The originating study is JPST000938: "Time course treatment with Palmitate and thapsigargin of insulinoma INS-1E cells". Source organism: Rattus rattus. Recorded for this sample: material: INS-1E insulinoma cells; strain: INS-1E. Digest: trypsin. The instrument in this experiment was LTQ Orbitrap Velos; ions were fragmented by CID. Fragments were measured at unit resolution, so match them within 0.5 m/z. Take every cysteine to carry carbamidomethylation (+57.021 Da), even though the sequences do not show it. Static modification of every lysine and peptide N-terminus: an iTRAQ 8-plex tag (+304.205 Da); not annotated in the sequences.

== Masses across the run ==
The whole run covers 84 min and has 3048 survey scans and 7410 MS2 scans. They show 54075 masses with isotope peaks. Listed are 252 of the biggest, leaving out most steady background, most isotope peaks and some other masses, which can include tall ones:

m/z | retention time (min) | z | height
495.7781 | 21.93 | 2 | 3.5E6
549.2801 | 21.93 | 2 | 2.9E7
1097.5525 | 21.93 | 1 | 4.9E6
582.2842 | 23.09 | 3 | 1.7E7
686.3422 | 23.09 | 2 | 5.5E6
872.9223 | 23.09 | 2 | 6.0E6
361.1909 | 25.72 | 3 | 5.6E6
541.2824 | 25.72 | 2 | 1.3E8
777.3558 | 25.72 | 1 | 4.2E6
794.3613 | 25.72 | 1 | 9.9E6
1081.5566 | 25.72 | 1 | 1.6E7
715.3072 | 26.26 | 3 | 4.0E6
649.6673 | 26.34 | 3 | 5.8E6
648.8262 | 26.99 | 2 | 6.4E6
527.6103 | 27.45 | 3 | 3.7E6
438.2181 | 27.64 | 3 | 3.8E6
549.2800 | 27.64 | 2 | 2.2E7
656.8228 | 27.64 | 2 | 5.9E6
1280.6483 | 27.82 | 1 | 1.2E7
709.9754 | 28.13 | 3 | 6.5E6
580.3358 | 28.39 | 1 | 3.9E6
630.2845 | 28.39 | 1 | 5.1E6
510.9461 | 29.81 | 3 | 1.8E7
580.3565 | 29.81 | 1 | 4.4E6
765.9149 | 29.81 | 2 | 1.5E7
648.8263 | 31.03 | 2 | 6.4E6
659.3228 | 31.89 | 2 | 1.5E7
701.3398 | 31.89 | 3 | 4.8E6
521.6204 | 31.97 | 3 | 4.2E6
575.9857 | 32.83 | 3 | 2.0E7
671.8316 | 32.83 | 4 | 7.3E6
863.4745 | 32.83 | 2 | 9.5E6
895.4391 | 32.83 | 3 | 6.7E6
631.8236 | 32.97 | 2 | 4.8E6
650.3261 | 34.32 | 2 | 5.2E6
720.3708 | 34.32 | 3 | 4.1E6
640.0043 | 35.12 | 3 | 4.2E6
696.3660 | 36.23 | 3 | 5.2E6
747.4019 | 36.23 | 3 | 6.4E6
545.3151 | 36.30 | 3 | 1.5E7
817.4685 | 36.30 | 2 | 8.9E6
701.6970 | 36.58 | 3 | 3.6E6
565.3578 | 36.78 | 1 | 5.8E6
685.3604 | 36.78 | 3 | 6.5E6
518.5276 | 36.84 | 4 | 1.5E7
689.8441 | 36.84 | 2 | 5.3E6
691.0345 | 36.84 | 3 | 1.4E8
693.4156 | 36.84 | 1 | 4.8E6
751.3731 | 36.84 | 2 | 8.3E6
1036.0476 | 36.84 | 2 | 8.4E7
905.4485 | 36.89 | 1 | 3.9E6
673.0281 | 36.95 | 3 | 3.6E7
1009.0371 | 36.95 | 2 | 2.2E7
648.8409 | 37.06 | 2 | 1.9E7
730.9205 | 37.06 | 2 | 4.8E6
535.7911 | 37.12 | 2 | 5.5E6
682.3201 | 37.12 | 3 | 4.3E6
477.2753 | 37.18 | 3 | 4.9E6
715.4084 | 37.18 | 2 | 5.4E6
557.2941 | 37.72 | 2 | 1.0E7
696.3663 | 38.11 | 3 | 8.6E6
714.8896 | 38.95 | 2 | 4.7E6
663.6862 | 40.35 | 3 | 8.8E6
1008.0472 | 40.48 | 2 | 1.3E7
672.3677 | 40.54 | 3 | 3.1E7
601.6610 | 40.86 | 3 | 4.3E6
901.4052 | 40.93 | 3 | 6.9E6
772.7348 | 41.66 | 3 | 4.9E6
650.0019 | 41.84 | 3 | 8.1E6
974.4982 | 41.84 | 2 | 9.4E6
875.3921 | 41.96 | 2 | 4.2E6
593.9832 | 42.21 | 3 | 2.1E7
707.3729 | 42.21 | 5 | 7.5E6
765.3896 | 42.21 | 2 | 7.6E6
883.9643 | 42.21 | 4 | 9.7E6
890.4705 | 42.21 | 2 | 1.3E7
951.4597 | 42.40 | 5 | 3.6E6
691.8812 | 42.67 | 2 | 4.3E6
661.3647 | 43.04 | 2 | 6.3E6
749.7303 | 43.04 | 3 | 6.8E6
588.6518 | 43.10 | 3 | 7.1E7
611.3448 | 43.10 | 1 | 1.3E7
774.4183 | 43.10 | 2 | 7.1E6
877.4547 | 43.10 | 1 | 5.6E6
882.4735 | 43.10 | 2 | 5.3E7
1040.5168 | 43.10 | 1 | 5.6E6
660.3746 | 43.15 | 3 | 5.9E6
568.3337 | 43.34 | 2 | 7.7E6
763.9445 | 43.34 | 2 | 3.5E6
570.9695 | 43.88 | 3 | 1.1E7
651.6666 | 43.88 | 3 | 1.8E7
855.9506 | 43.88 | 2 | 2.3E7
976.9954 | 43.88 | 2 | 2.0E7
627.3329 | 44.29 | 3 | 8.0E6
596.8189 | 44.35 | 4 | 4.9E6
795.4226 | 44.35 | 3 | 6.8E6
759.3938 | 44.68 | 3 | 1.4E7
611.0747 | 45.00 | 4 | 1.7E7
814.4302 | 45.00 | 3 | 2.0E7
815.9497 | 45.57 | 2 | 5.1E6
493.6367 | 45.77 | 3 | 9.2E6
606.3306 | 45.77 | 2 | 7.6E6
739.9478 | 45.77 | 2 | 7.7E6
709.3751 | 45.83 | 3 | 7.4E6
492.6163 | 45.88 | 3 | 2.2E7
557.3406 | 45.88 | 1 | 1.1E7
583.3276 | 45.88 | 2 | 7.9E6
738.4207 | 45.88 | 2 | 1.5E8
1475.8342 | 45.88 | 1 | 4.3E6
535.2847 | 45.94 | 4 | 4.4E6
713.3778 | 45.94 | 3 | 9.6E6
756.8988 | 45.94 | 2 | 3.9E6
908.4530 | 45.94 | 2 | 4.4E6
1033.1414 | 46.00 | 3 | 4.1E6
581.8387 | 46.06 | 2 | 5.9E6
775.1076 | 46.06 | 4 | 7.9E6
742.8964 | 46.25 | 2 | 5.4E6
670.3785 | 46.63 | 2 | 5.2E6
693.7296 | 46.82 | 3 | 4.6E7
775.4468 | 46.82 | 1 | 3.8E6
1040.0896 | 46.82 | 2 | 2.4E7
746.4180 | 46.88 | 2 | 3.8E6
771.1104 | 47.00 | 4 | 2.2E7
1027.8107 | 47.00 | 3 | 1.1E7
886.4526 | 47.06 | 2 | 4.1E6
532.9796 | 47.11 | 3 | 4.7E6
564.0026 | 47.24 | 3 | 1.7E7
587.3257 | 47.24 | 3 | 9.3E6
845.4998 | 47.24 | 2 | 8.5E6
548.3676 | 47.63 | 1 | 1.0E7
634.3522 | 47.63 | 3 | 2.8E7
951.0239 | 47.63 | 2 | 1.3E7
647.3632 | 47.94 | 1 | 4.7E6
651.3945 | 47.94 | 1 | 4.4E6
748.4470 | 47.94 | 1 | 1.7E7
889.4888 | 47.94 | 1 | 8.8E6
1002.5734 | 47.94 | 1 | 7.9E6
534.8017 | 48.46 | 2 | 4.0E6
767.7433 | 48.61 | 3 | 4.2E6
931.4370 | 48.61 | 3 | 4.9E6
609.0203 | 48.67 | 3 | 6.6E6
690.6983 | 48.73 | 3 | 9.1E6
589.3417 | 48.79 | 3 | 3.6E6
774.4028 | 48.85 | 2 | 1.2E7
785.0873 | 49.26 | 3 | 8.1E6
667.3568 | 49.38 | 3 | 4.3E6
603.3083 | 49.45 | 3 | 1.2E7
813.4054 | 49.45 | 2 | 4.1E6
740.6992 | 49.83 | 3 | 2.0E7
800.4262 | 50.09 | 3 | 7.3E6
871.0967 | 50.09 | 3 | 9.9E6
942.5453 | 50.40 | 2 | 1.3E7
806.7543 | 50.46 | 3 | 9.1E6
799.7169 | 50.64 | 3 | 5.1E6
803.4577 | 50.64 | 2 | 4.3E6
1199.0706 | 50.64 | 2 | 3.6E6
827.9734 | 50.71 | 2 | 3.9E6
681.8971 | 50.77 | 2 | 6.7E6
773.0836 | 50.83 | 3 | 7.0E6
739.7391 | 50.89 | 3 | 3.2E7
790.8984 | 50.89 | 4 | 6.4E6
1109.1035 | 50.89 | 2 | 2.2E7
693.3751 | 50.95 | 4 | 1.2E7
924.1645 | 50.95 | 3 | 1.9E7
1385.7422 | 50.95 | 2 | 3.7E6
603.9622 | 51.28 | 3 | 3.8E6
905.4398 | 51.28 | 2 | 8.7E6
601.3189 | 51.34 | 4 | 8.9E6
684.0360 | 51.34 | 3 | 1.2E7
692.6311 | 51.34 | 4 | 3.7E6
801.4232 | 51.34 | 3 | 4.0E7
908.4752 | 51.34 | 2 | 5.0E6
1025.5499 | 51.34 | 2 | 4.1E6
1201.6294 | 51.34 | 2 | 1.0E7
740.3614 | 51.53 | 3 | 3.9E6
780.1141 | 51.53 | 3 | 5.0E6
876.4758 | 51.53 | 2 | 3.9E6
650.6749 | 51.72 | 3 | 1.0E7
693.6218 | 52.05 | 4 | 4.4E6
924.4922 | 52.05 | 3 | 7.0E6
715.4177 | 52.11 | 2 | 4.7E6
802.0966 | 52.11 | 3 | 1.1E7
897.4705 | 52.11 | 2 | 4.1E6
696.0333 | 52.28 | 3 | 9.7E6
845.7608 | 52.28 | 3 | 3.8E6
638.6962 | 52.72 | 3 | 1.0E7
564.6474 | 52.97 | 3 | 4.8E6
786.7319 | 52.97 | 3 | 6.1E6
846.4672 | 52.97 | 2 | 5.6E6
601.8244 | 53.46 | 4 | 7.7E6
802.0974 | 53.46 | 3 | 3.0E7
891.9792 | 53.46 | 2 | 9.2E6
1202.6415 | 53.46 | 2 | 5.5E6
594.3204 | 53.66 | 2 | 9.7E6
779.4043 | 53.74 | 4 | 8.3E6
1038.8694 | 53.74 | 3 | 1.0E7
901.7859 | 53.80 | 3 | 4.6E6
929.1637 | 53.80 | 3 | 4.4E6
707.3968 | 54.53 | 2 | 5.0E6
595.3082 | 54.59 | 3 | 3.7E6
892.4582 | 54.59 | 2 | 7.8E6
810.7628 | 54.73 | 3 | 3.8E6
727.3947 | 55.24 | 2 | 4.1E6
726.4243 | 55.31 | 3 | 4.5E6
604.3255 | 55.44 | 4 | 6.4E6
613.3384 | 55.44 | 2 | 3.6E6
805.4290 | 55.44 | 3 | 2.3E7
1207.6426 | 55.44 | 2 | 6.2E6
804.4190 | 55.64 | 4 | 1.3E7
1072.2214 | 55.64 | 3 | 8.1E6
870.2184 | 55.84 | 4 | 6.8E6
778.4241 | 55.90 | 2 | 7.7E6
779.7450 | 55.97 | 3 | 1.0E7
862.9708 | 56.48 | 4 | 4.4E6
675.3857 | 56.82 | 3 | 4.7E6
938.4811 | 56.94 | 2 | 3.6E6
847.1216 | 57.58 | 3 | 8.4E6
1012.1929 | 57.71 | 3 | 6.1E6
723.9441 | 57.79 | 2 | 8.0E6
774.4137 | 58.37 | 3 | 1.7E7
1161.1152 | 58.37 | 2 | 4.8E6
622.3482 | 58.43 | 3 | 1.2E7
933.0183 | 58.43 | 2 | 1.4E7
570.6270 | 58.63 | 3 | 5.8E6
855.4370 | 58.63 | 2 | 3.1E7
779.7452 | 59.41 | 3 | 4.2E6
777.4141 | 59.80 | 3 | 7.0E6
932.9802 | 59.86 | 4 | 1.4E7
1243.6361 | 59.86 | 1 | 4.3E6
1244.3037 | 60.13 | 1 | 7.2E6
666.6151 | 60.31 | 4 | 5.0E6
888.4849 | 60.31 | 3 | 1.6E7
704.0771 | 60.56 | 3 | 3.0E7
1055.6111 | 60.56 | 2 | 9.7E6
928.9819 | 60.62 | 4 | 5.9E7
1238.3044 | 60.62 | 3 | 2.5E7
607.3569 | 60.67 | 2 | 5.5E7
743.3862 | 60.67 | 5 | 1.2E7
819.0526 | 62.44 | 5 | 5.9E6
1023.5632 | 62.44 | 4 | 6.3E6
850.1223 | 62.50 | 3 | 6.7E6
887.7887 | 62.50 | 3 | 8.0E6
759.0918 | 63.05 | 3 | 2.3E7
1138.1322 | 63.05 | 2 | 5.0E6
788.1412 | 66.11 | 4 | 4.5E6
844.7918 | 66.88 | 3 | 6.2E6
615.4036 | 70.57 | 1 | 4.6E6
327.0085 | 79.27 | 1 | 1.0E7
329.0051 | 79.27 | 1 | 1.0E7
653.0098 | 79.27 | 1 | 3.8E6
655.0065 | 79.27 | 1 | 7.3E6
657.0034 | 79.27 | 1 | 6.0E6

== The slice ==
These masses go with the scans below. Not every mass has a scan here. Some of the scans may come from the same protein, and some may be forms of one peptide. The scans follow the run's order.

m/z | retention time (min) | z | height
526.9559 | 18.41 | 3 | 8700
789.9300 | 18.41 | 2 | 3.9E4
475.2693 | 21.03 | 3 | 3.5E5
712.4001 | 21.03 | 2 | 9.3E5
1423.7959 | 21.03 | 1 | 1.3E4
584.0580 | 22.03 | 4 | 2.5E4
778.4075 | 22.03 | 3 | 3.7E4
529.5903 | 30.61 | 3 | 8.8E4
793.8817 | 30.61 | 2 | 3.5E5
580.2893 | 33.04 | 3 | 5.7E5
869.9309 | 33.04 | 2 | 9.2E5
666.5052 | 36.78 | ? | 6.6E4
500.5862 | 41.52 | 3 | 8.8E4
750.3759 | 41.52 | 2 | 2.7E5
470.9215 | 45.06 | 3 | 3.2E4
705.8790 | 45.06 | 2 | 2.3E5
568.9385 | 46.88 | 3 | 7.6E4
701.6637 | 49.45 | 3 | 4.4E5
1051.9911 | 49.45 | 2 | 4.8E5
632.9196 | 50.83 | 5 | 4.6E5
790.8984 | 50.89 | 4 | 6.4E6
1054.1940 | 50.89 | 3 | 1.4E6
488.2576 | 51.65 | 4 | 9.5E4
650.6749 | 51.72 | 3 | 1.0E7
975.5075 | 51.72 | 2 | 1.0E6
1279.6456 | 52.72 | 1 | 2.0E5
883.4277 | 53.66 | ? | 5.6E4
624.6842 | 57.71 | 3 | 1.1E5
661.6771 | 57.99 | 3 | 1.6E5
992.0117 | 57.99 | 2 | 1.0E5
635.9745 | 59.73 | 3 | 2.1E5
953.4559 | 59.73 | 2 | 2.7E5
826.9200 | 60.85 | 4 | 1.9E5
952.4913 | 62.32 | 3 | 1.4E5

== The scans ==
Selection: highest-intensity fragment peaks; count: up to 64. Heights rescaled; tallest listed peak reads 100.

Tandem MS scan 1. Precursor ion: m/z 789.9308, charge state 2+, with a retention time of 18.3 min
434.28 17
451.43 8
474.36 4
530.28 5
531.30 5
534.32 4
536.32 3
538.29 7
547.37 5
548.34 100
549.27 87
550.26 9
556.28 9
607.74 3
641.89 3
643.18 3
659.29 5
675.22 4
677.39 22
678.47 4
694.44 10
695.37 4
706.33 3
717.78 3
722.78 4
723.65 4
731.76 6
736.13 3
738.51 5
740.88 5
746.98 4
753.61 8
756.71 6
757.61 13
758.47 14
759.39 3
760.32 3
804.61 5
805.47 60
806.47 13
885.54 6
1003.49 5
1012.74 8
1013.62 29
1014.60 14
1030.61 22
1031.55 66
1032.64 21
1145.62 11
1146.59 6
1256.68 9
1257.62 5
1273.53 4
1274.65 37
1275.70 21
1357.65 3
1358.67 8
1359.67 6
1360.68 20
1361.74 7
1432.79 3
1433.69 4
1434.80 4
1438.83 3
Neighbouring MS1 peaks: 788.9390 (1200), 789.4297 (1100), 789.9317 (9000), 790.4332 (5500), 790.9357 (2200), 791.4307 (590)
Interpreted peaks: 451.43 -> y1 | 548.34 -> y2 | 1030.61 -> y6 | 1145.62 -> y7 | 434.28 -> b1 | 805.47 -> b4 | 1031.55 -> b6 | 530.28 -> y2-H2O | 1013.62 -> y6-NH3 | 531.30 -> b2-H2O | 1003.49 -> a6 | 677.39 -> b3 or y3 | 806.47 -> b4 iso1 | 1014.60 -> y6-NH3 iso1 | 1032.64 -> b6 iso1 | 1146.59 -> y7 iso1
Peptide: EDQQPEPK 99%

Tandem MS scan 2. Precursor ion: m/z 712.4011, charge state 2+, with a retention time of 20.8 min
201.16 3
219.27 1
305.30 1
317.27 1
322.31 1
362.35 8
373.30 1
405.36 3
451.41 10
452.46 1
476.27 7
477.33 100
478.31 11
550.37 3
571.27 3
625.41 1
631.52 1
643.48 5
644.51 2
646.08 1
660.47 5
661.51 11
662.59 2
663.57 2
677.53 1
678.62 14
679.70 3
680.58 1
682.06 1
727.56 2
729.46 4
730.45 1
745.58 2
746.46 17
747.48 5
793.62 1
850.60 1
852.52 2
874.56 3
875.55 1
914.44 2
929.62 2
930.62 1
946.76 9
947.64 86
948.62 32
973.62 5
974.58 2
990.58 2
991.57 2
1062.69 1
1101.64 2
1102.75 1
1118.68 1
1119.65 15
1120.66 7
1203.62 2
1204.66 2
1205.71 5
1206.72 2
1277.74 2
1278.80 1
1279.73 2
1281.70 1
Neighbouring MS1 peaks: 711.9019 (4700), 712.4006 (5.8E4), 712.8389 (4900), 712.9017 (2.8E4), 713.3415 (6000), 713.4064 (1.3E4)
Interpreted peaks: 451.41 -> y1 | 550.37 -> y2 | 678.62 -> y3 | 947.64 -> y6 | 362.35 -> b1 | 477.33 -> b2 | 746.46 -> b5 | 874.56 -> b6 | 973.62 -> b7 | 660.47 -> y3-H2O | 661.51 -> y3-NH3 | 729.46 -> b5-NH3 | 452.46 -> y1 iso1 | 478.31 -> b2 iso1 | 662.59 -> y3-NH3 iso1 | 679.70 -> y3 iso1 | 730.45 -> b5-NH3 iso1 | 747.48 -> b5 iso1 | 875.55 -> b6 iso1 | 948.62 -> y6 iso1 | 974.58 -> b7 iso1
Peptide: GDPGDQVK 99%

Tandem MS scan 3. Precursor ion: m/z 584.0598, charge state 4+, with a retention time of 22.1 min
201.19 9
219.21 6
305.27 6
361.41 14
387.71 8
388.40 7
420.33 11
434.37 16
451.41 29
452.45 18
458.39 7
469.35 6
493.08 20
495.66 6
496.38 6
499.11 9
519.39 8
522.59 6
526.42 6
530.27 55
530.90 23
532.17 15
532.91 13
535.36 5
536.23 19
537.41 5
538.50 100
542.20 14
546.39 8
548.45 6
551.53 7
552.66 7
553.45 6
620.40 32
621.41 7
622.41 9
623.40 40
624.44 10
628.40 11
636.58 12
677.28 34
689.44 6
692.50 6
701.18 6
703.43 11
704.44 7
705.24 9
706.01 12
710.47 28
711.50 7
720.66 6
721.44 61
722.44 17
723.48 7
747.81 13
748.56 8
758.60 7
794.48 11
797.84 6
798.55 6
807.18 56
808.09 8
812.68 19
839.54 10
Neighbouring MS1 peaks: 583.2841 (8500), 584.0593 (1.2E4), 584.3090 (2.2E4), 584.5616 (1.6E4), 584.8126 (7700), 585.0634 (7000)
Interpreted peaks: 451.41 -> y1 | 623.40 -> y3 | 710.47 -> y4 | 839.54 -> y5 | 420.33 -> y5^2 | 636.58 -> y6^2 | 701.18 -> y7^2 | 758.60 -> y8^2 | 807.18 -> y9^2 | 538.50 -> y9^3 | 434.37 -> b1 | 620.40 -> b3 | 721.44 -> b4 | 532.17 -> b7^2 | 812.68 -> b9^2 | 548.45 -> y2-H2O | 703.43 -> b4-H2O | 621.41 -> b3 iso1 | 624.44 -> y3 iso1 | 711.50 -> y4 iso1 | 722.44 -> b4 iso1
Peptide: EGETPDEKESGDK 99%

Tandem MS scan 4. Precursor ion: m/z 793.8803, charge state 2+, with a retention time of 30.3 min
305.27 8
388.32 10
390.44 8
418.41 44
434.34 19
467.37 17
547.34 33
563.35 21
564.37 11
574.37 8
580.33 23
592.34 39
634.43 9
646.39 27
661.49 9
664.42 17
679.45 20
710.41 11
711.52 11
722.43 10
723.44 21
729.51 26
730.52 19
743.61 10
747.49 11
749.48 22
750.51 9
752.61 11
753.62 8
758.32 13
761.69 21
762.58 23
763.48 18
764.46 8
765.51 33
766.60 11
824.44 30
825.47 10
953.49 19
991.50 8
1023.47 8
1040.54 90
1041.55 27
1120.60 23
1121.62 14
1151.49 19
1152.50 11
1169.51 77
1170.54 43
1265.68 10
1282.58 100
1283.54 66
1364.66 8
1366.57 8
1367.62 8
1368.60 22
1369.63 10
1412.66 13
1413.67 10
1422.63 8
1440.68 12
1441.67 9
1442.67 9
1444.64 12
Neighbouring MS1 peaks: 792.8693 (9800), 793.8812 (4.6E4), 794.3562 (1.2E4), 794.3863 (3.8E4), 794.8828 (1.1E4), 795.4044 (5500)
Interpreted peaks: 467.37 -> y3 | 710.41 -> y5 | 824.44 -> y6 | 953.49 -> y7 | 1040.54 -> y8 | 1169.51 -> y9 | 418.41 -> b1 | 547.34 -> b2 | 634.43 -> b3 | 763.48 -> b4 | 991.50 -> b6 | 1120.60 -> b7 | 1412.66 -> b9 | 1023.47 -> y8-NH3 | 1151.49 -> y9-H2O | 1265.68 -> b8-H2O | 390.44 -> a1 | 764.46 -> b4 iso1 | 825.47 -> y6 iso1 | 1041.55 -> y8 iso1 | 1121.62 -> b7 iso1 | 1170.54 -> y9 iso1 | 1413.67 -> b9 iso1
Peptide: LESENNEYER 99%

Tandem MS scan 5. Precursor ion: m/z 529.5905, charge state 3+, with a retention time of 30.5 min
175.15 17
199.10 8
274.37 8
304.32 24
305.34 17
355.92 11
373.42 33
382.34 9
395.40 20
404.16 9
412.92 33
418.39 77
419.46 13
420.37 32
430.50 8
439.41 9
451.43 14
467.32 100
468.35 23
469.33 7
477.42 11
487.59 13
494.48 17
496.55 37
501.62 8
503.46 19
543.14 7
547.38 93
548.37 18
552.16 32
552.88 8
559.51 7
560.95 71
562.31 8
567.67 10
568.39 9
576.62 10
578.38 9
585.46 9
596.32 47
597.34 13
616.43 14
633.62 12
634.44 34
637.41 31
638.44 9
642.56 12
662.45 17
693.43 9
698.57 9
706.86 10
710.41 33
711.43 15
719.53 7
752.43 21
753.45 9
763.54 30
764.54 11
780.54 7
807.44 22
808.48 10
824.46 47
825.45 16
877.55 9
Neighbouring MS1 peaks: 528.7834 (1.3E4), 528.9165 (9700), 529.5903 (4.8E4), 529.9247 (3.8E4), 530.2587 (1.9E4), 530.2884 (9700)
Same neutral mass as scan 4, in a different charge state and at about the same time. Recurring here: that scan's b1, b2, b3, b4, y3, y5 and y6.
Interpreted peaks: 175.15 -> y1 | 304.32 -> y2 | 467.32 -> y3 | 596.32 -> y4 | 710.41 -> y5 | 355.92 -> y5^2 | 824.46 -> y6 | 412.92 -> y6^2 | 477.42 -> y7^2 | 585.46 -> y9^2 | 418.39 -> b1 | 547.38 -> b2 | 274.37 -> b2^2 | 634.44 -> b3 | 763.54 -> b4 | 877.55 -> b5 | 439.41 -> b5^2 | 496.55 -> b6^2 | 560.95 -> b7^2 | 642.56 -> b8^2 | 706.86 -> b9^2 | 578.38 -> y4-H2O | 807.44 -> y6-NH3 | 616.43 -> b3-H2O | 430.50 -> b5-H2O^2 | 633.62 -> b8-H2O^2 | 419.46 -> b1 iso1 | 468.35 -> y3 iso1 | 548.37 -> b2 iso1 | 597.34 -> y4 iso1 | 711.43 -> y5 iso1 | 764.54 -> b4 iso1 | 808.48 -> y6-NH3 iso1 | 825.45 -> y6 iso1
Peptide: LESENNEYER 99%

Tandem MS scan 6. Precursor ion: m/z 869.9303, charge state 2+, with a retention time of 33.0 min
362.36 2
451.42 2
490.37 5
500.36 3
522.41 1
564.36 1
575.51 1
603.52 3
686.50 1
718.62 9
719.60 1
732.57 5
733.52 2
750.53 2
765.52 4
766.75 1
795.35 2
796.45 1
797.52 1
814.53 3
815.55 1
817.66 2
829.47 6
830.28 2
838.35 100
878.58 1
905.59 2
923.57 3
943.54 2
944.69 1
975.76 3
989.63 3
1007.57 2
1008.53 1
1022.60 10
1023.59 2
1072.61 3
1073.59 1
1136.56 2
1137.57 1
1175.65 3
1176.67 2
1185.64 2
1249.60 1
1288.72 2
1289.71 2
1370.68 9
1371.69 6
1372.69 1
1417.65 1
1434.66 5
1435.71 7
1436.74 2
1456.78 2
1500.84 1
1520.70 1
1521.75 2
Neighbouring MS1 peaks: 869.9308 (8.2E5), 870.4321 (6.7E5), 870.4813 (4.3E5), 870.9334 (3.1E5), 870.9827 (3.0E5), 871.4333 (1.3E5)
Interpreted peaks: 564.36 -> y4 | 1007.57 -> y8 | 1136.56 -> y9 | 362.36 -> b1 | 490.37 -> b2 | 603.52 -> b3 | 732.57 -> b4 | 989.63 -> b6 | 1175.65 -> b8 | 1288.72 -> b9 | 1435.71 -> b10 | 718.62 -> b10^2 | 733.52 -> b4 iso1 | 1008.53 -> y8 iso1 | 1137.57 -> y9 iso1 | 1176.67 -> b8 iso1 | 1289.71 -> b9 iso1 | 1436.74 -> b10 iso1
Peptide: GQIEEQGELM[+15.9949]ER 90%

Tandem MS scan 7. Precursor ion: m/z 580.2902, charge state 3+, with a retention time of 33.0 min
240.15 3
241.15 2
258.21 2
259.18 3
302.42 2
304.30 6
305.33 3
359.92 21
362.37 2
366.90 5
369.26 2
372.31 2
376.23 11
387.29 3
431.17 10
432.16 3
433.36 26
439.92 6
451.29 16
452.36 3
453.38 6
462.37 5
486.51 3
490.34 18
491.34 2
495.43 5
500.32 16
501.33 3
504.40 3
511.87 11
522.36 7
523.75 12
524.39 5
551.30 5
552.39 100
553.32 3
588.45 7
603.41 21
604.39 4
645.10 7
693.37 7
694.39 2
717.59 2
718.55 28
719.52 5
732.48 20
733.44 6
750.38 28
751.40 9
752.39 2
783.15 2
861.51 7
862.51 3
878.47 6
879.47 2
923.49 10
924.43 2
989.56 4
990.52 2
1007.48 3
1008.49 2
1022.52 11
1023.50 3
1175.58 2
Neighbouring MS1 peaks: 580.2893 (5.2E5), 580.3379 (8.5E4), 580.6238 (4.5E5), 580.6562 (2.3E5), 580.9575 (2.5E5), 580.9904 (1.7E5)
Same neutral mass as scan 6, at another charge and at about the same time. The peaks in common include that scan's b1, b2, b3, b4, b6, b8, b10^2 and y8.
Interpreted peaks: 304.30 -> y2 | 451.29 -> y3 | 693.37 -> y5 | 750.38 -> y6 | 878.47 -> y7 | 439.92 -> y7^2 | 1007.48 -> y8 | 504.40 -> y8^2 | 362.37 -> b1 | 490.34 -> b2 | 603.41 -> b3 | 732.48 -> b4 | 861.51 -> b5 | 989.56 -> b6 | 523.75 -> b7^2 | 1175.58 -> b8 | 588.45 -> b8^2 | 718.55 -> b10^2 | 462.37 -> a2 | 452.36 -> y3 iso1 | 491.34 -> b2 iso1 | 604.39 -> b3 iso1 | 694.39 -> y5 iso1 | 733.44 -> b4 iso1 | 751.40 -> y6 iso1 | 862.51 -> b5 iso1 | 879.47 -> y7 iso1 | 990.52 -> b6 iso1 | 1008.49 -> y8 iso1
Peptide: GQIEEQGELM[+15.9949]ER 99%

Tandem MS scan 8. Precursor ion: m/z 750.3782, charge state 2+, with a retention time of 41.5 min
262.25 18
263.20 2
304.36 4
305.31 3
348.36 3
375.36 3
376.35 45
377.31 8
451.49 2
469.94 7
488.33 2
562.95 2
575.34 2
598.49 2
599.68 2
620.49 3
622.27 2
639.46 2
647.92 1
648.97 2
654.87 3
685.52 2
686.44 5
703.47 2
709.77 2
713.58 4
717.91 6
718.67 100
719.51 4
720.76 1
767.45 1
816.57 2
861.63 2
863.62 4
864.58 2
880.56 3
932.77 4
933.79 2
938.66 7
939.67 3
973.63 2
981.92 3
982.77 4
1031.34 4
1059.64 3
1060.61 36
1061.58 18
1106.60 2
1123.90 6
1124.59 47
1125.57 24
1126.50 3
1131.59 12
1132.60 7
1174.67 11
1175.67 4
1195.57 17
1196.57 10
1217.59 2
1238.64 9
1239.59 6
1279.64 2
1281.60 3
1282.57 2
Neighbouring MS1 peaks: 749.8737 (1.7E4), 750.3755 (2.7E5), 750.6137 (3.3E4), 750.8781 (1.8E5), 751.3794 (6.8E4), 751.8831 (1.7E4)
Interpreted peaks: 262.25 -> y2 | 377.31 -> y3 | 639.46 -> y5 | 880.56 -> y7 | 1124.59 -> y9 | 376.35 -> b1 | 620.49 -> b3 | 861.63 -> b5 | 1238.64 -> b8 | 622.27 -> y5-NH3 | 348.36 -> a1 | 1125.57 -> y9 iso1 | 1239.59 -> b8 iso1
Peptide: APFLQM[+15.9949]DDSR 99%

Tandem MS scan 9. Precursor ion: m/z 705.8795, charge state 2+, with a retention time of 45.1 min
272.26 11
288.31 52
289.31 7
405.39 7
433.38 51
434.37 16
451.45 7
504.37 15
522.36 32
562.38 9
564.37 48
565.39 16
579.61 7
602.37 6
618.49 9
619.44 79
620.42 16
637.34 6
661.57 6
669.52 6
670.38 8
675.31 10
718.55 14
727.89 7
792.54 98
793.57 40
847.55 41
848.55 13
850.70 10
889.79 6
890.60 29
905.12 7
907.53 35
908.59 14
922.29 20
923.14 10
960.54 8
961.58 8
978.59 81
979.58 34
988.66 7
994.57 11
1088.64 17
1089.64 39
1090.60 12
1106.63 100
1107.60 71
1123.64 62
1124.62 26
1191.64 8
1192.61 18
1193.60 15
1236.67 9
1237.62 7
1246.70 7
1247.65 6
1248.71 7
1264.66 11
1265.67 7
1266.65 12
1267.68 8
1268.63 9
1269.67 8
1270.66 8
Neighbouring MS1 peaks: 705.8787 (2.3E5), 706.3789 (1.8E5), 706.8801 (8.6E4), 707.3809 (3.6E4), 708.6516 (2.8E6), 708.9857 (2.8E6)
Interpreted peaks: 288.31 -> y2 | 564.37 -> y4 | 792.54 -> y6 | 907.53 -> y7 | 978.59 -> y8 | 433.38 -> b1 | 504.37 -> b2 | 619.44 -> b3 | 718.55 -> b4 | 847.55 -> b5 | 994.57 -> b6 | 1123.64 -> b7 | 1236.67 -> b8 | 890.60 -> y7-NH3 | 960.54 -> y8-H2O | 961.58 -> y8-NH3 | 602.37 -> b3-NH3 | 1106.63 -> b7-NH3 | 405.39 -> a1 | 434.37 -> b1 iso1 | 565.39 -> y4 iso1 | 620.42 -> b3 iso1 | 793.57 -> y6 iso1 | 848.55 -> b5 iso1 | 908.59 -> y7 iso1 | 979.58 -> y8 iso1 | 1107.60 -> b7-NH3 iso1 | 1124.62 -> b7 iso1 | 1237.62 -> b8 iso1
Peptide: QADVEFELR 99%

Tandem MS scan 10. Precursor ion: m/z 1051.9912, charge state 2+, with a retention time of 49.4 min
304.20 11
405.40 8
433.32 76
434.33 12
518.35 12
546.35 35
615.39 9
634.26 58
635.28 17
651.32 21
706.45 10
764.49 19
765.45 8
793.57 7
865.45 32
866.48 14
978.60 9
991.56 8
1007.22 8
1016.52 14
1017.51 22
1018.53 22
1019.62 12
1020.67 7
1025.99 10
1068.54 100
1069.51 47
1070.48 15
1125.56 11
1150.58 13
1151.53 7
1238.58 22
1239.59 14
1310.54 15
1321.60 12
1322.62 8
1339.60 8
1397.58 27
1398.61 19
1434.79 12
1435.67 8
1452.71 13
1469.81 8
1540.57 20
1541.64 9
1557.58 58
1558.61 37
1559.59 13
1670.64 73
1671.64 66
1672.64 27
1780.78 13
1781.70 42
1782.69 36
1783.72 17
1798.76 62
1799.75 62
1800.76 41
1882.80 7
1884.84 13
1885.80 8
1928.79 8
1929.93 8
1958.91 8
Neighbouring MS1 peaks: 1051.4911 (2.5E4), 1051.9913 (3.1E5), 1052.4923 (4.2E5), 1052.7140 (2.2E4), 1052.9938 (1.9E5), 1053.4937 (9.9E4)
Interpreted peaks: 304.20 -> y2 | 651.32 -> y4 | 764.49 -> y5 | 865.45 -> y6 | 978.60 -> y7 | 1150.58 -> y9 | 1310.54 -> y10 | 1397.58 -> y11 | 1557.58 -> y12 | 1670.64 -> y13 | 433.32 -> b1 | 546.35 -> b2 | 706.45 -> b3 | 793.57 -> b4 | 1068.54 -> b6 | 1125.56 -> b7 | 1238.58 -> b8 | 1339.60 -> b9 | 1452.71 -> b10 | 1928.79 -> b13 | 634.26 -> y4-NH3 | 1017.51 -> y8-H2O | 1018.53 -> y8-NH3 | 1540.57 -> y12-NH3 | 1321.60 -> b9-H2O | 1434.79 -> b10-H2O | 405.40 -> a1 | 518.35 -> a2 | 434.33 -> b1 iso1 | 635.28 -> y4-NH3 iso1 | 866.48 -> y6 iso1 | 1019.62 -> y8-NH3 iso1 | 1069.51 -> b6 iso1 | 1151.53 -> y9 iso1 | 1239.59 -> b8 iso1 | 1398.61 -> y11 iso1 | 1541.64 -> y12-NH3 iso1 | 1558.61 -> y12 iso1 | 1671.64 -> y13 iso1 | 1929.93 -> b13 iso1
Peptide: QICSCDGLTIW[+31.9898]EER 70%

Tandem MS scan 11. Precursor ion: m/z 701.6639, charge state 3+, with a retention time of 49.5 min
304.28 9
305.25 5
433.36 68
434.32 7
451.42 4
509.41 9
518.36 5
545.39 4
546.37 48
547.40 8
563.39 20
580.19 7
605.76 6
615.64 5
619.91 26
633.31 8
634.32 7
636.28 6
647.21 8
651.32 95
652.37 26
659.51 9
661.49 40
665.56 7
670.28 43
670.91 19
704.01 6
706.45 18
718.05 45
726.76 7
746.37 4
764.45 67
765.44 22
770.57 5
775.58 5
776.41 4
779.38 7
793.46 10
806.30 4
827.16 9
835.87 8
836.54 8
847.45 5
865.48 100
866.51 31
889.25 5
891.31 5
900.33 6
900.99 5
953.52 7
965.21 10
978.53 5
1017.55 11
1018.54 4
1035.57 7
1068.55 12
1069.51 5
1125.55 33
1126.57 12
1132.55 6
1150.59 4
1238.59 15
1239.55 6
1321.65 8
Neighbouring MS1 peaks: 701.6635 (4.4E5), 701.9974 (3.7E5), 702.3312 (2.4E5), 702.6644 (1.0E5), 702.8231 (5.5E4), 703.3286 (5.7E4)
Interpreted peaks: 304.28 -> y2 | 651.32 -> y4 | 764.45 -> y5 | 865.48 -> y6 | 978.53 -> y7 | 1035.57 -> y8 | 1150.59 -> y9 | 779.38 -> y12^2 | 546.37 -> b2 | 706.45 -> b3 | 793.46 -> b4 | 953.52 -> b5 | 1068.55 -> b6 | 1125.55 -> b7 | 563.39 -> b7^2 | 1238.59 -> b8 | 619.91 -> b8^2 | 670.28 -> b9^2 | 965.21 -> b13^2 | 633.31 -> y4-H2O | 746.37 -> y5-H2O | 847.45 -> y6-H2O | 1017.55 -> y8-H2O | 509.41 -> y8-H2O^2 | 1132.55 -> y9-H2O | 1321.65 -> b9-H2O | 661.49 -> b9-H2O^2 | 718.05 -> b10-H2O^2 | 433.36 -> b1 or y3 | 827.16 -> b11-H2O^2 or y13-H2O^2 | 547.40 -> b2 iso1 | 652.37 -> y4 iso1 | 765.44 -> y5 iso1 | 866.51 -> y6 iso1 | 1069.51 -> b6 iso1 | 1126.57 -> b7 iso1 | 1239.55 -> b8 iso1
Peptide: QICSCDGLTIW[+31.9898]EER 85%

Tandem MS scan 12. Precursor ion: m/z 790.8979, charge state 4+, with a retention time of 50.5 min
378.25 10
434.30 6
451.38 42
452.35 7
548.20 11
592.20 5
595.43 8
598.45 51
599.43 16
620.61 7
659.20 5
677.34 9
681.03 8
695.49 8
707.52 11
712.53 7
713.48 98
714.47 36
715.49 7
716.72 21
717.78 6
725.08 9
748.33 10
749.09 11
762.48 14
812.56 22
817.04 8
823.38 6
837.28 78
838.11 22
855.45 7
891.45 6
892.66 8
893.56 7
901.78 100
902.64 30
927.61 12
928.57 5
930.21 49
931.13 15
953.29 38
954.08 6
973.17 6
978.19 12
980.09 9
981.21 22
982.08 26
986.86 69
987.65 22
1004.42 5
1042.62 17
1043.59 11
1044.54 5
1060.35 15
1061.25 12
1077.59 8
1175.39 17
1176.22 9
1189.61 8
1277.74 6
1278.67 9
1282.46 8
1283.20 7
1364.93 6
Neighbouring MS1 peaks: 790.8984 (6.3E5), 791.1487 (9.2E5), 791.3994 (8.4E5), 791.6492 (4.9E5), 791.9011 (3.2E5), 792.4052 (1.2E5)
Interpreted peaks: 451.38 -> y1 | 598.45 -> y2 | 713.48 -> y3 | 812.56 -> y4 | 927.61 -> y5 | 1042.62 -> y6 | 1189.61 -> y7 | 595.43 -> y7^2 | 716.72 -> b11^2 | 837.28 -> b13^2 | 901.78 -> b14^2 | 930.21 -> b15^2 | 986.86 -> b16^2 | 1060.35 -> b17^2 | 1175.39 -> b19^2 | 1282.46 -> b21^2 | 434.30 -> y1-NH3 | 695.49 -> y3-H2O | 707.52 -> b11-H2O^2 | 378.25 -> a1 | 892.66 -> b14-H2O^2 or y13-NH3^2 | 452.35 -> y1 iso1 | 599.43 -> y2 iso1 | 714.47 -> y3 iso1 | 928.57 -> y5 iso1 | 1043.59 -> y6 iso1
Peptide: TVLSANADHM[+15.9949]AQIEGLM[+15.9949]DDVDFK 99%

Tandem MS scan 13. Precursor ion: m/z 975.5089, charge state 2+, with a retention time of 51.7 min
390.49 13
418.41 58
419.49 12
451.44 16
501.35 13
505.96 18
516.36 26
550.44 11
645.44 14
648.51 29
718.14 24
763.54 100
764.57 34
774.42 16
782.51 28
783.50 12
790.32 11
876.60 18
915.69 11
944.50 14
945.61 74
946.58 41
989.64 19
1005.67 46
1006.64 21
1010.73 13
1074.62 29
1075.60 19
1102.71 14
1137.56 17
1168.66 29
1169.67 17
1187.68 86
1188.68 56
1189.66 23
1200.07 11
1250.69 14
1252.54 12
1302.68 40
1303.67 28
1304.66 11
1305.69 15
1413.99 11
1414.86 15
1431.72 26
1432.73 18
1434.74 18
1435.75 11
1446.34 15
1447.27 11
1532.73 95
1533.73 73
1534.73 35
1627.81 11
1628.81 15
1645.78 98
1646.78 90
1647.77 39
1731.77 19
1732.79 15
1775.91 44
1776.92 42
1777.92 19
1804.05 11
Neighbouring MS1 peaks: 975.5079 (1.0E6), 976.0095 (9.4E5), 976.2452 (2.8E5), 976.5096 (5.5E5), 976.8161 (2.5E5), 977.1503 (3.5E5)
Interpreted peaks: 516.36 -> y4 | 645.44 -> y5 | 782.51 -> y6 | 945.61 -> y7 | 1074.62 -> y8 | 1187.68 -> y9 | 1302.68 -> y10 | 1431.72 -> y11 | 1532.73 -> y12 | 418.41 -> b1 | 648.51 -> b3 | 763.54 -> b4 | 876.60 -> b5 | 1005.67 -> b6 | 1168.66 -> b7 | 1305.69 -> b8 | 1434.74 -> b9 | 718.14 -> b9^2 | 1775.91 -> b12 | 501.35 -> b2-H2O | 390.49 -> a1 | 419.49 -> b1 iso1 | 764.57 -> b4 iso1 | 783.50 -> y6 iso1 | 946.58 -> y7 iso1 | 1006.64 -> b6 iso1 | 1075.60 -> y8 iso1 | 1188.68 -> y9 iso1 | 1303.67 -> y10 iso1 | 1432.73 -> y11 iso1 | 1435.75 -> b9 iso1 | 1533.73 -> y12 iso1 | 1776.92 -> b12 iso1
Peptide: LTEDLEYHELLDR 99%

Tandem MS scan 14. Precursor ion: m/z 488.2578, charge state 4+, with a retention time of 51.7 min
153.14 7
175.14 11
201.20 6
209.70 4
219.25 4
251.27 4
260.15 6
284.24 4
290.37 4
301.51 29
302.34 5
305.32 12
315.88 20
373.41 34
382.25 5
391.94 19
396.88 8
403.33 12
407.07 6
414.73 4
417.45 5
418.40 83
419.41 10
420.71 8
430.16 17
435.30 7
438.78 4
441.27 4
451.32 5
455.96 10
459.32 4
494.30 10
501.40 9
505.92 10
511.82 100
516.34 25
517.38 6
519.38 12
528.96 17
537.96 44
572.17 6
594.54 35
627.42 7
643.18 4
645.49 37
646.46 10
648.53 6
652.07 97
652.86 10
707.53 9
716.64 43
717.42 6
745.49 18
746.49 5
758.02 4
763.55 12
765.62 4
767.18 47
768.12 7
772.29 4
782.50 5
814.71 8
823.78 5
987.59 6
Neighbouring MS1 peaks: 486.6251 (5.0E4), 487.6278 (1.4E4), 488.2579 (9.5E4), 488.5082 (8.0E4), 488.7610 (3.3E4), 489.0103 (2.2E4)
Same neutral mass as scan 13, at another charge and at about the same time. Recurring here: scan 13's b1, b3, b4, y4, y5 and y6.
Interpreted peaks: 175.14 -> y1 | 290.37 -> y2 | 403.33 -> y3 | 516.34 -> y4 | 645.49 -> y5 | 782.50 -> y6 | 391.94 -> y6^2 | 537.96 -> y8^2 | 594.54 -> y9^2 | 652.07 -> y10^2 | 716.64 -> y11^2 | 767.18 -> y12^2 | 511.82 -> y12^3 | 418.40 -> b1 | 519.38 -> b2 | 648.53 -> b3 | 763.55 -> b4 | 627.42 -> y5-H2O | 528.96 -> y8-H2O^2 | 707.53 -> y11-H2O^2 | 501.40 -> b2-H2O | 745.49 -> b4-H2O | 987.59 -> b6-H2O | 494.30 -> b6-H2O^2 | 315.88 -> y7^3 or b3-H2O^2 | 419.41 -> b1 iso1 | 517.38 -> y4 iso1 | 646.46 -> y5 iso1 | 746.49 -> b4-H2O iso1
Peptide: LTEDLEYHELLDR 99%

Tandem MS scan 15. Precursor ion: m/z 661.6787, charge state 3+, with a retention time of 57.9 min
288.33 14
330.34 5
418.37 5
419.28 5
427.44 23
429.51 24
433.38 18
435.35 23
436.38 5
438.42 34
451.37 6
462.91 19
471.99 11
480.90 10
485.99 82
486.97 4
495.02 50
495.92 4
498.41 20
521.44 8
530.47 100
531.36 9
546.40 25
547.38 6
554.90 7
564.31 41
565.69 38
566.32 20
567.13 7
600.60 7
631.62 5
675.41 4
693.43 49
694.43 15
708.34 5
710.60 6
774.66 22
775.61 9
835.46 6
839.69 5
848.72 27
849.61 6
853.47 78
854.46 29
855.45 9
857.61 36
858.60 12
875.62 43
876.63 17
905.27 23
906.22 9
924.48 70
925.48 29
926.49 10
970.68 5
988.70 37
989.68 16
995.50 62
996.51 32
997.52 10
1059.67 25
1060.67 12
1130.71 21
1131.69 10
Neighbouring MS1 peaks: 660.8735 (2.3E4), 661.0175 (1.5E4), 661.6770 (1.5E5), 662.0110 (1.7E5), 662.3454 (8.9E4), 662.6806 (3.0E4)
Interpreted peaks: 288.33 -> y2 | 435.35 -> y3 | 564.31 -> y4 | 693.43 -> y5 | 853.47 -> y6 | 427.44 -> y6^2 | 924.48 -> y7 | 462.91 -> y7^2 | 995.50 -> y8 | 498.41 -> y8^2 | 554.90 -> y9^2 | 433.38 -> b1 | 330.34 -> b3^2 | 875.62 -> b5 | 988.70 -> b6 | 495.02 -> b6^2 | 1059.67 -> b7 | 530.47 -> b7^2 | 1130.71 -> b8 | 565.69 -> b8^2 | 848.72 -> b12^2 | 905.27 -> b13^2 | 675.41 -> y5-H2O | 835.46 -> y6-H2O | 857.61 -> b5-H2O | 970.68 -> b6-H2O | 521.44 -> b7-H2O^2 | 839.69 -> b12-H2O^2 | 631.62 -> a3 | 546.40 -> b2 or y4-H2O | 436.38 -> y3 iso1 | 694.43 -> y5 iso1 | 854.46 -> y6 iso1 | 876.63 -> b5 iso1 | 925.48 -> y7 iso1 | 989.68 -> b6 iso1 | 996.51 -> y8 iso1 | 1060.67 -> b7 iso1 | 1131.69 -> b8 iso1
Peptide: QLLDTIAACEEM[+15.9949]LR 99%

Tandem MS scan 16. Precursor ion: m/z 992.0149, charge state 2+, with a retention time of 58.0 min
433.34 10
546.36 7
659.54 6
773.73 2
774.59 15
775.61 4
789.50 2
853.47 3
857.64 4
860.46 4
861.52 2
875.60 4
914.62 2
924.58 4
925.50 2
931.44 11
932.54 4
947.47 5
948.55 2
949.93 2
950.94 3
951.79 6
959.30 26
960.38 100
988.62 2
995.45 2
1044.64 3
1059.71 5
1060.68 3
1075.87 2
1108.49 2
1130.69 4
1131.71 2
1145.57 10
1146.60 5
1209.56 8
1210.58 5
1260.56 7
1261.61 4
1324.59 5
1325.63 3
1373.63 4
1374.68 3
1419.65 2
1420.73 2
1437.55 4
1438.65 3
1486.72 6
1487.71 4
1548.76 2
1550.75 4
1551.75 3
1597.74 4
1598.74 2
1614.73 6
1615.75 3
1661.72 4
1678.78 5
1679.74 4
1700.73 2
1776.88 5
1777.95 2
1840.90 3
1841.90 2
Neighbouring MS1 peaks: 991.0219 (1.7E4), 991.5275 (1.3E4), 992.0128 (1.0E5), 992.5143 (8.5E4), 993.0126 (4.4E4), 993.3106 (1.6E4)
Same neutral mass as scan 15, at another charge and at about the same time. The peaks in common include scan 15's b1, b5, b6, b7, b8, y6, y7 and y8.
Interpreted peaks: 853.47 -> y6 | 924.58 -> y7 | 995.45 -> y8 | 1108.49 -> y9 | 1209.56 -> y10 | 1324.59 -> y11 | 1550.75 -> y13 | 433.34 -> b1 | 659.54 -> b3 | 774.59 -> b4 | 875.60 -> b5 | 988.62 -> b6 | 1059.71 -> b7 | 1130.69 -> b8 | 1548.76 -> b11 | 857.64 -> b5-H2O | 1678.78 -> b12-NH3 | 960.38 -> a6 | 775.61 -> b4 iso1 | 925.50 -> y7 iso1 | 1060.68 -> b7 iso1 | 1131.71 -> b8 iso1 | 1210.58 -> y10 iso1 | 1325.63 -> y11 iso1 | 1551.75 -> y13 iso1 | 1679.74 -> b12-NH3 iso1
Peptide: QLLDTIAACEEM[+15.9949]LR 99%

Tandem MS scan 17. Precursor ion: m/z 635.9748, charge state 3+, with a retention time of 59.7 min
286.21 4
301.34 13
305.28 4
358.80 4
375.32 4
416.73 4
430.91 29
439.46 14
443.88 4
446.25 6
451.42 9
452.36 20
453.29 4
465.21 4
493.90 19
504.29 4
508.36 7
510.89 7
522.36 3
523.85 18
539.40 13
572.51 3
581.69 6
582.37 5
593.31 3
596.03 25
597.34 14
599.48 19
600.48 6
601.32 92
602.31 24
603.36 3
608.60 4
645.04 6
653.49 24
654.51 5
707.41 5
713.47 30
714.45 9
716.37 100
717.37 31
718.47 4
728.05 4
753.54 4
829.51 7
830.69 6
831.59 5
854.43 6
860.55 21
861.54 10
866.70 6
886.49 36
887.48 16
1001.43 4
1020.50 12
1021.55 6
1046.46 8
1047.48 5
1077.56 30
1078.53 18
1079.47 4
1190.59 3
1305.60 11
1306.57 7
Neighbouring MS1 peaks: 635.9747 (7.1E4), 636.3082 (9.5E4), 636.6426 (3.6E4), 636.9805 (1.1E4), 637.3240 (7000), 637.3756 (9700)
Interpreted peaks: 375.32 -> y3 | 504.29 -> y4 | 601.32 -> y5 | 301.34 -> y5^2 | 716.37 -> y6 | 358.80 -> y6^2 | 829.51 -> y7 | 886.49 -> y8 | 443.88 -> y8^2 | 1046.46 -> y9 | 523.85 -> y9^2 | 597.34 -> y10^2 | 728.05 -> y12^2 | 452.36 -> b1 | 599.48 -> b2 | 713.47 -> b3 | 860.55 -> b4 | 430.91 -> b4^2 | 1020.50 -> b5 | 1077.56 -> b6 | 539.40 -> b6^2 | 1190.59 -> b7 | 596.03 -> b7^2 | 1305.60 -> b8 | 653.49 -> b8^2 | 866.70 -> b12^2 | 453.29 -> b1 iso1 | 600.48 -> b2 iso1 | 602.31 -> y5 iso1 | 714.45 -> b3 iso1 | 717.37 -> y6 iso1 | 861.54 -> b4 iso1 | 887.48 -> y8 iso1 | 1021.55 -> b5 iso1 | 1047.48 -> y9 iso1 | 1078.53 -> b6 iso1 | 1306.57 -> b8 iso1
Peptide: FFNFCGLDPEEAR 99%

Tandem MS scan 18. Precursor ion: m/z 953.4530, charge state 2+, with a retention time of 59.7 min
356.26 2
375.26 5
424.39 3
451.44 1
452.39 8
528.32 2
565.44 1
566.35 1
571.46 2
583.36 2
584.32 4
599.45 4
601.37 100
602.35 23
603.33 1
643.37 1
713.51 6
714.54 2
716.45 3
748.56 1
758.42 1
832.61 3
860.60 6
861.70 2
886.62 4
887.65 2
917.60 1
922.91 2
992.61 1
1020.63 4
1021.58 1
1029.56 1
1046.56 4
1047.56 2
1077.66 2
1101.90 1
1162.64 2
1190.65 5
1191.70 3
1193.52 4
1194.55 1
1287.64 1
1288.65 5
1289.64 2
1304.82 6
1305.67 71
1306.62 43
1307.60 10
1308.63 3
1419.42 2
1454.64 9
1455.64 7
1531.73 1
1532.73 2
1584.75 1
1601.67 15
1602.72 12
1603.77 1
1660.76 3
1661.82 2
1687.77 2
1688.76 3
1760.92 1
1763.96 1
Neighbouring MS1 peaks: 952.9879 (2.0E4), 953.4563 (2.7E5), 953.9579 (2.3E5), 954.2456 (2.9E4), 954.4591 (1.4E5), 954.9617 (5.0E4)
Same neutral mass as scan 17, at another charge and at about the same time. Shared peaks include that scan's b6, b7, b8, y3, y5, y6, y8 and y9.
Interpreted peaks: 375.26 -> y3 | 601.37 -> y5 | 716.45 -> y6 | 886.62 -> y8 | 1046.56 -> y9 | 1193.52 -> y10 | 1307.60 -> y11 | 1454.64 -> y12 | 452.39 -> b1 | 599.45 -> b2 | 713.51 -> b3 | 860.60 -> b4 | 1020.63 -> b5 | 1077.66 -> b6 | 1190.65 -> b7 | 1305.67 -> b8 | 1660.76 -> b11 | 583.36 -> y5-H2O | 584.32 -> y5-NH3 | 1287.64 -> b8-H2O | 1288.65 -> b8-NH3 | 424.39 -> a1 | 571.46 -> a2 | 832.61 -> a4 | 602.35 -> y5 iso1 | 714.54 -> b3 iso1 | 861.70 -> b4 iso1 | 887.65 -> y8 iso1 | 1021.58 -> b5 iso1 | 1047.56 -> y9 iso1 | 1191.70 -> b7 iso1 | 1194.55 -> y10 iso1 | 1306.62 -> b8 iso1 | 1308.63 -> y11 iso1 | 1455.64 -> y12 iso1 | 1661.82 -> b11 iso1
Peptide: FFNFCGLDPEEAR 99%

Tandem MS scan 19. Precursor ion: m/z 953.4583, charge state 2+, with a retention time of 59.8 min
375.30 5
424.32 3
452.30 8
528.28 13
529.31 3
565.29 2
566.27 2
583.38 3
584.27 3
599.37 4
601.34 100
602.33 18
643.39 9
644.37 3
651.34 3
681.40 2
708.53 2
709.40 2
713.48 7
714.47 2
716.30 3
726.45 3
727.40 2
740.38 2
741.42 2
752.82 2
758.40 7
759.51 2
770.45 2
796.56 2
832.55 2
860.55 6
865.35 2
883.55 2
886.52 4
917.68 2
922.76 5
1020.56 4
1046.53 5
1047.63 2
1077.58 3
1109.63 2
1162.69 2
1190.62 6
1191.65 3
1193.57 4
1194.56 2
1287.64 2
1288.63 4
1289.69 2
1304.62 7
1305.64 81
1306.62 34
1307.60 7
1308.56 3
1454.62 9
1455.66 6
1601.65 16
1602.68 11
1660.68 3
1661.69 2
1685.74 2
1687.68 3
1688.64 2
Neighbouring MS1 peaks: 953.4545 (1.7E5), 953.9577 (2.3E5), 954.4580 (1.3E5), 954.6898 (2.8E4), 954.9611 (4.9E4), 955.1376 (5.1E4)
Same neutral mass as scan 17, at another charge and at about the same time. Recurring here: that scan's b6, b7, b8, y3, y5, y6, y8 and y9.
Interpreted peaks: 375.30 -> y3 | 601.34 -> y5 | 716.30 -> y6 | 886.52 -> y8 | 1046.53 -> y9 | 1193.57 -> y10 | 1454.62 -> y12 | 452.30 -> b1 | 599.37 -> b2 | 713.48 -> b3 | 860.55 -> b4 | 1020.56 -> b5 | 1077.58 -> b6 | 1190.62 -> b7 | 1305.64 -> b8 | 1660.68 -> b11 | 583.38 -> y5-H2O | 584.27 -> y5-NH3 | 1287.64 -> b8-H2O | 1288.63 -> b8-NH3 | 424.32 -> a1 | 832.55 -> a4 | 602.33 -> y5 iso1 | 714.47 -> b3 iso1 | 1047.63 -> y9 iso1 | 1191.65 -> b7 iso1 | 1194.56 -> y10 iso1 | 1306.62 -> b8 iso1 | 1455.66 -> y12 iso1 | 1661.69 -> b11 iso1
Peptide: FFNFCGLDPEEAR 99%

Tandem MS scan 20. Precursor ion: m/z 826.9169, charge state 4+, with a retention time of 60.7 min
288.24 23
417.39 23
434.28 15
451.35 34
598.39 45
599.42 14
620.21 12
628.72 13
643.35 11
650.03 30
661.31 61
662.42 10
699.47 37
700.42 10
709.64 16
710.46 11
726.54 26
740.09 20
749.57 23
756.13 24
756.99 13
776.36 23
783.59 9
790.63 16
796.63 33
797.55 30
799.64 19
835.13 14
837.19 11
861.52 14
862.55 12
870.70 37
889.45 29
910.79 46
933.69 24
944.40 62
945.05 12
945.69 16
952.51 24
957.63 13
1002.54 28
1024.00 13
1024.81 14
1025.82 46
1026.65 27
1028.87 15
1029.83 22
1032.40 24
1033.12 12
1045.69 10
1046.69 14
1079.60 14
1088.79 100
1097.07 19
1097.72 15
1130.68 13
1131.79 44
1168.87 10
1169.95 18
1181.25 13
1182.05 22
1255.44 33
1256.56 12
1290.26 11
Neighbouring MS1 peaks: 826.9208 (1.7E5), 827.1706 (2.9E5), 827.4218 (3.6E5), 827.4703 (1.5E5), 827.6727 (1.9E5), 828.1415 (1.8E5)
Interpreted peaks: 451.35 -> y1 | 598.39 -> y2 | 726.54 -> y3 | 1255.44 -> y8 | 783.59 -> y10^2 | 957.63 -> b6 | 650.03 -> b9^2 | 699.47 -> b10^2 | 756.13 -> b11^2 | 799.64 -> b12^2 | 835.13 -> b13^2 | 870.70 -> b14^2 | 1025.82 -> b16^2 | 1131.79 -> b18^2 | 1181.25 -> b19^2 | 1290.26 -> b21^2 | 434.28 -> y1-NH3 | 790.63 -> b12-H2O^2 | 861.52 -> b14-H2O^2 | 944.40 -> y5 or b15^2 | 599.42 -> y2 iso1 | 1256.56 -> y8 iso1
Peptide: HGEEVTPEDVLSAAM[+15.9949]YPDVFAQFK 99%

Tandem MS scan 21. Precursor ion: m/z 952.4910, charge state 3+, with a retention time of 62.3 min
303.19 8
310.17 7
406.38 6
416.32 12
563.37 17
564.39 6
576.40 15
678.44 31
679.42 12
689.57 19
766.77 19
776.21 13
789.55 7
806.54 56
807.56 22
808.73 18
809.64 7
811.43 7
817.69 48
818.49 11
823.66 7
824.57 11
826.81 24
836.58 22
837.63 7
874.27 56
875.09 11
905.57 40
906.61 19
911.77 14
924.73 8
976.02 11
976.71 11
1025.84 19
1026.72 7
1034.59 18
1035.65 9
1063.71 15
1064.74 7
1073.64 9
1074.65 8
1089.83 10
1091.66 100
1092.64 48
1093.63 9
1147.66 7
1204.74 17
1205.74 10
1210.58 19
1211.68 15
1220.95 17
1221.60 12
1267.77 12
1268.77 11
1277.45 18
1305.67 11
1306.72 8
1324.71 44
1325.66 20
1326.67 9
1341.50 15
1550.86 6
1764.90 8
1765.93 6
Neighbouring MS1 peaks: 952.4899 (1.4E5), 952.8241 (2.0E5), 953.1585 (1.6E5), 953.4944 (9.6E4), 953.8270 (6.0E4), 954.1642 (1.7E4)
Interpreted peaks: 303.19 -> y2 | 416.32 -> y3 | 563.37 -> y4 | 678.44 -> y5 | 806.54 -> y6 | 905.57 -> y7 | 1034.59 -> y8 | 1091.66 -> y9 | 1204.74 -> y10 | 1305.67 -> y11 | 823.66 -> y15^2 | 406.38 -> b1 | 576.40 -> b3 | 689.57 -> b4 | 836.58 -> b5 | 1063.71 -> b7 | 1267.77 -> b9 | 1324.71 -> b10 | 1550.86 -> b12 | 776.21 -> b12^2 | 826.81 -> b13^2 | 1764.90 -> b14 | 911.77 -> b15^2 | 976.02 -> b16^2 | 1025.84 -> b17^2 | 1089.83 -> b18^2 | 1220.95 -> b20^2 | 1277.45 -> b21^2 | 1341.50 -> b22^2 | 789.55 -> y6-NH3 | 1073.64 -> y9-H2O | 817.69 -> b13-H2O^2 | 874.27 -> b14-H2O^2 | 564.39 -> y4 iso1 | 679.42 -> y5 iso1 | 807.56 -> y6 iso1 | 837.63 -> b5 iso1 | 906.61 -> y7 iso1 | 1035.65 -> y8 iso1 | 1064.74 -> b7 iso1 | 1092.64 -> y9 iso1 | 1205.74 -> y10 iso1 | 1268.77 -> b9 iso1 | 1325.66 -> b10 iso1 | 1765.93 -> b14 iso1
Peptide: TGILM[+15.9949]LNM[+15.9949]GGPETLGEVQDFLQR 99%

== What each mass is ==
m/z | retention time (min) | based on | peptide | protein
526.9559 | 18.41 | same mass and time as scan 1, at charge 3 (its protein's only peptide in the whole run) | EDQQPEPK | Smap1 (rests on one peptide)
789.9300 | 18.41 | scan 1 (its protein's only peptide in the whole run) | EDQQPEPK | Smap1 (rests on one peptide)
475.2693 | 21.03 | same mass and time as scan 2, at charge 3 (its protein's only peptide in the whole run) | GDPGDQVK | Fam120a (rests on one peptide)
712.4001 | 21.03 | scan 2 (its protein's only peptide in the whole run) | GDPGDQVK | Fam120a (rests on one peptide)
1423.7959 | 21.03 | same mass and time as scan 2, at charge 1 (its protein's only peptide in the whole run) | GDPGDQVK | Fam120a (rests on one peptide)
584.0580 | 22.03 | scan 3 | EGETPDEKESGDK | Hyou1
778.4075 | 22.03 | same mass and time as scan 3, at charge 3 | EGETPDEKESGDK | Hyou1
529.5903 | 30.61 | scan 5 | LESENNEYER | Prpf6
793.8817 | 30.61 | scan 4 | LESENNEYER | Prpf6
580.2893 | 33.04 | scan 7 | GQIEEQGELM[+15.9949]ER | Prpf6
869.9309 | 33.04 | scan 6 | GQIEEQGELM[+15.9949]ER | Prpf6
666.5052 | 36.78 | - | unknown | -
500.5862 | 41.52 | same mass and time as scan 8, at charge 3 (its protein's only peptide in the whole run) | APFLQM[+15.9949]DDSR | Man2a2 (rests on one peptide)
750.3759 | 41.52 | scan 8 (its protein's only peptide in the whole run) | APFLQM[+15.9949]DDSR | Man2a2 (rests on one peptide)
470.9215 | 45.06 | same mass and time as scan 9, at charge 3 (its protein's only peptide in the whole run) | QADVEFELR | Micall1 (rests on one peptide)
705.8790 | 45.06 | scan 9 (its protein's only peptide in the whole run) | QADVEFELR | Micall1 (rests on one peptide)
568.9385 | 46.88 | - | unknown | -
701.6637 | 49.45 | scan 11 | QICSCDGLTIW[+31.9898]EER | Ccs
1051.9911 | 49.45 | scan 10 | QICSCDGLTIW[+31.9898]EER (uncertain) | Ccs, if the peptide is right
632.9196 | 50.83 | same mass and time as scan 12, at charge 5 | TVLSANADHM[+15.9949]AQIEGLM[+15.9949]DDVDFK | Hyou1
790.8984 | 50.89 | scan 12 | TVLSANADHM[+15.9949]AQIEGLM[+15.9949]DDVDFK | Hyou1
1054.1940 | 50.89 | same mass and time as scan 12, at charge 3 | TVLSANADHM[+15.9949]AQIEGLM[+15.9949]DDVDFK | Hyou1
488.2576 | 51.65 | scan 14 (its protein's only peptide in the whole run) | LTEDLEYHELLDR | Osbp (rests on one peptide)
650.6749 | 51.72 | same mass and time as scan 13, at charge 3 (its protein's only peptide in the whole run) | LTEDLEYHELLDR | Osbp (rests on one peptide)
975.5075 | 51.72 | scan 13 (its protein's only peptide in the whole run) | LTEDLEYHELLDR | Osbp (rests on one peptide)
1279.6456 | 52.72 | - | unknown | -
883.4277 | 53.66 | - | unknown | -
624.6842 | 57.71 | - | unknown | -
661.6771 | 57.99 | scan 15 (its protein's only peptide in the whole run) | QLLDTIAACEEM[+15.9949]LR | C5h1orf122 (rests on one peptide)
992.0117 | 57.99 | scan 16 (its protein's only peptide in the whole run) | QLLDTIAACEEM[+15.9949]LR | C5h1orf122 (rests on one peptide)
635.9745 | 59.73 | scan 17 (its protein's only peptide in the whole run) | FFNFCGLDPEEAR | Fam110a (rests on one peptide)
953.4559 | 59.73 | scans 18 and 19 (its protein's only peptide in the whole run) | FFNFCGLDPEEAR | Fam110a (rests on one peptide)
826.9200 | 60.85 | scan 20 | HGEEVTPEDVLSAAM[+15.9949]YPDVFAQFK | Pc
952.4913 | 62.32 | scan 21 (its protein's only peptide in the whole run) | TGILM[+15.9949]LNM[+15.9949]GGPETLGEVQDFLQR | Fech (rests on one peptide)

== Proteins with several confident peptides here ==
- Scans 3 and 12: 2 peptides of Hypoxia up-regulated protein 1 (Hyou1, Q63617, Rattus norvegicus). These scans cover residues 318-340 and 648-660 of its 999 residues.
- Scans 4, 5, 6 and 7: 2 peptides of Pre-mRNA-processing factor 6 (Prpf6, A1A5S1, Rattus norvegicus). These scans cover residues 651-660 and 716-727 of its 941 residues.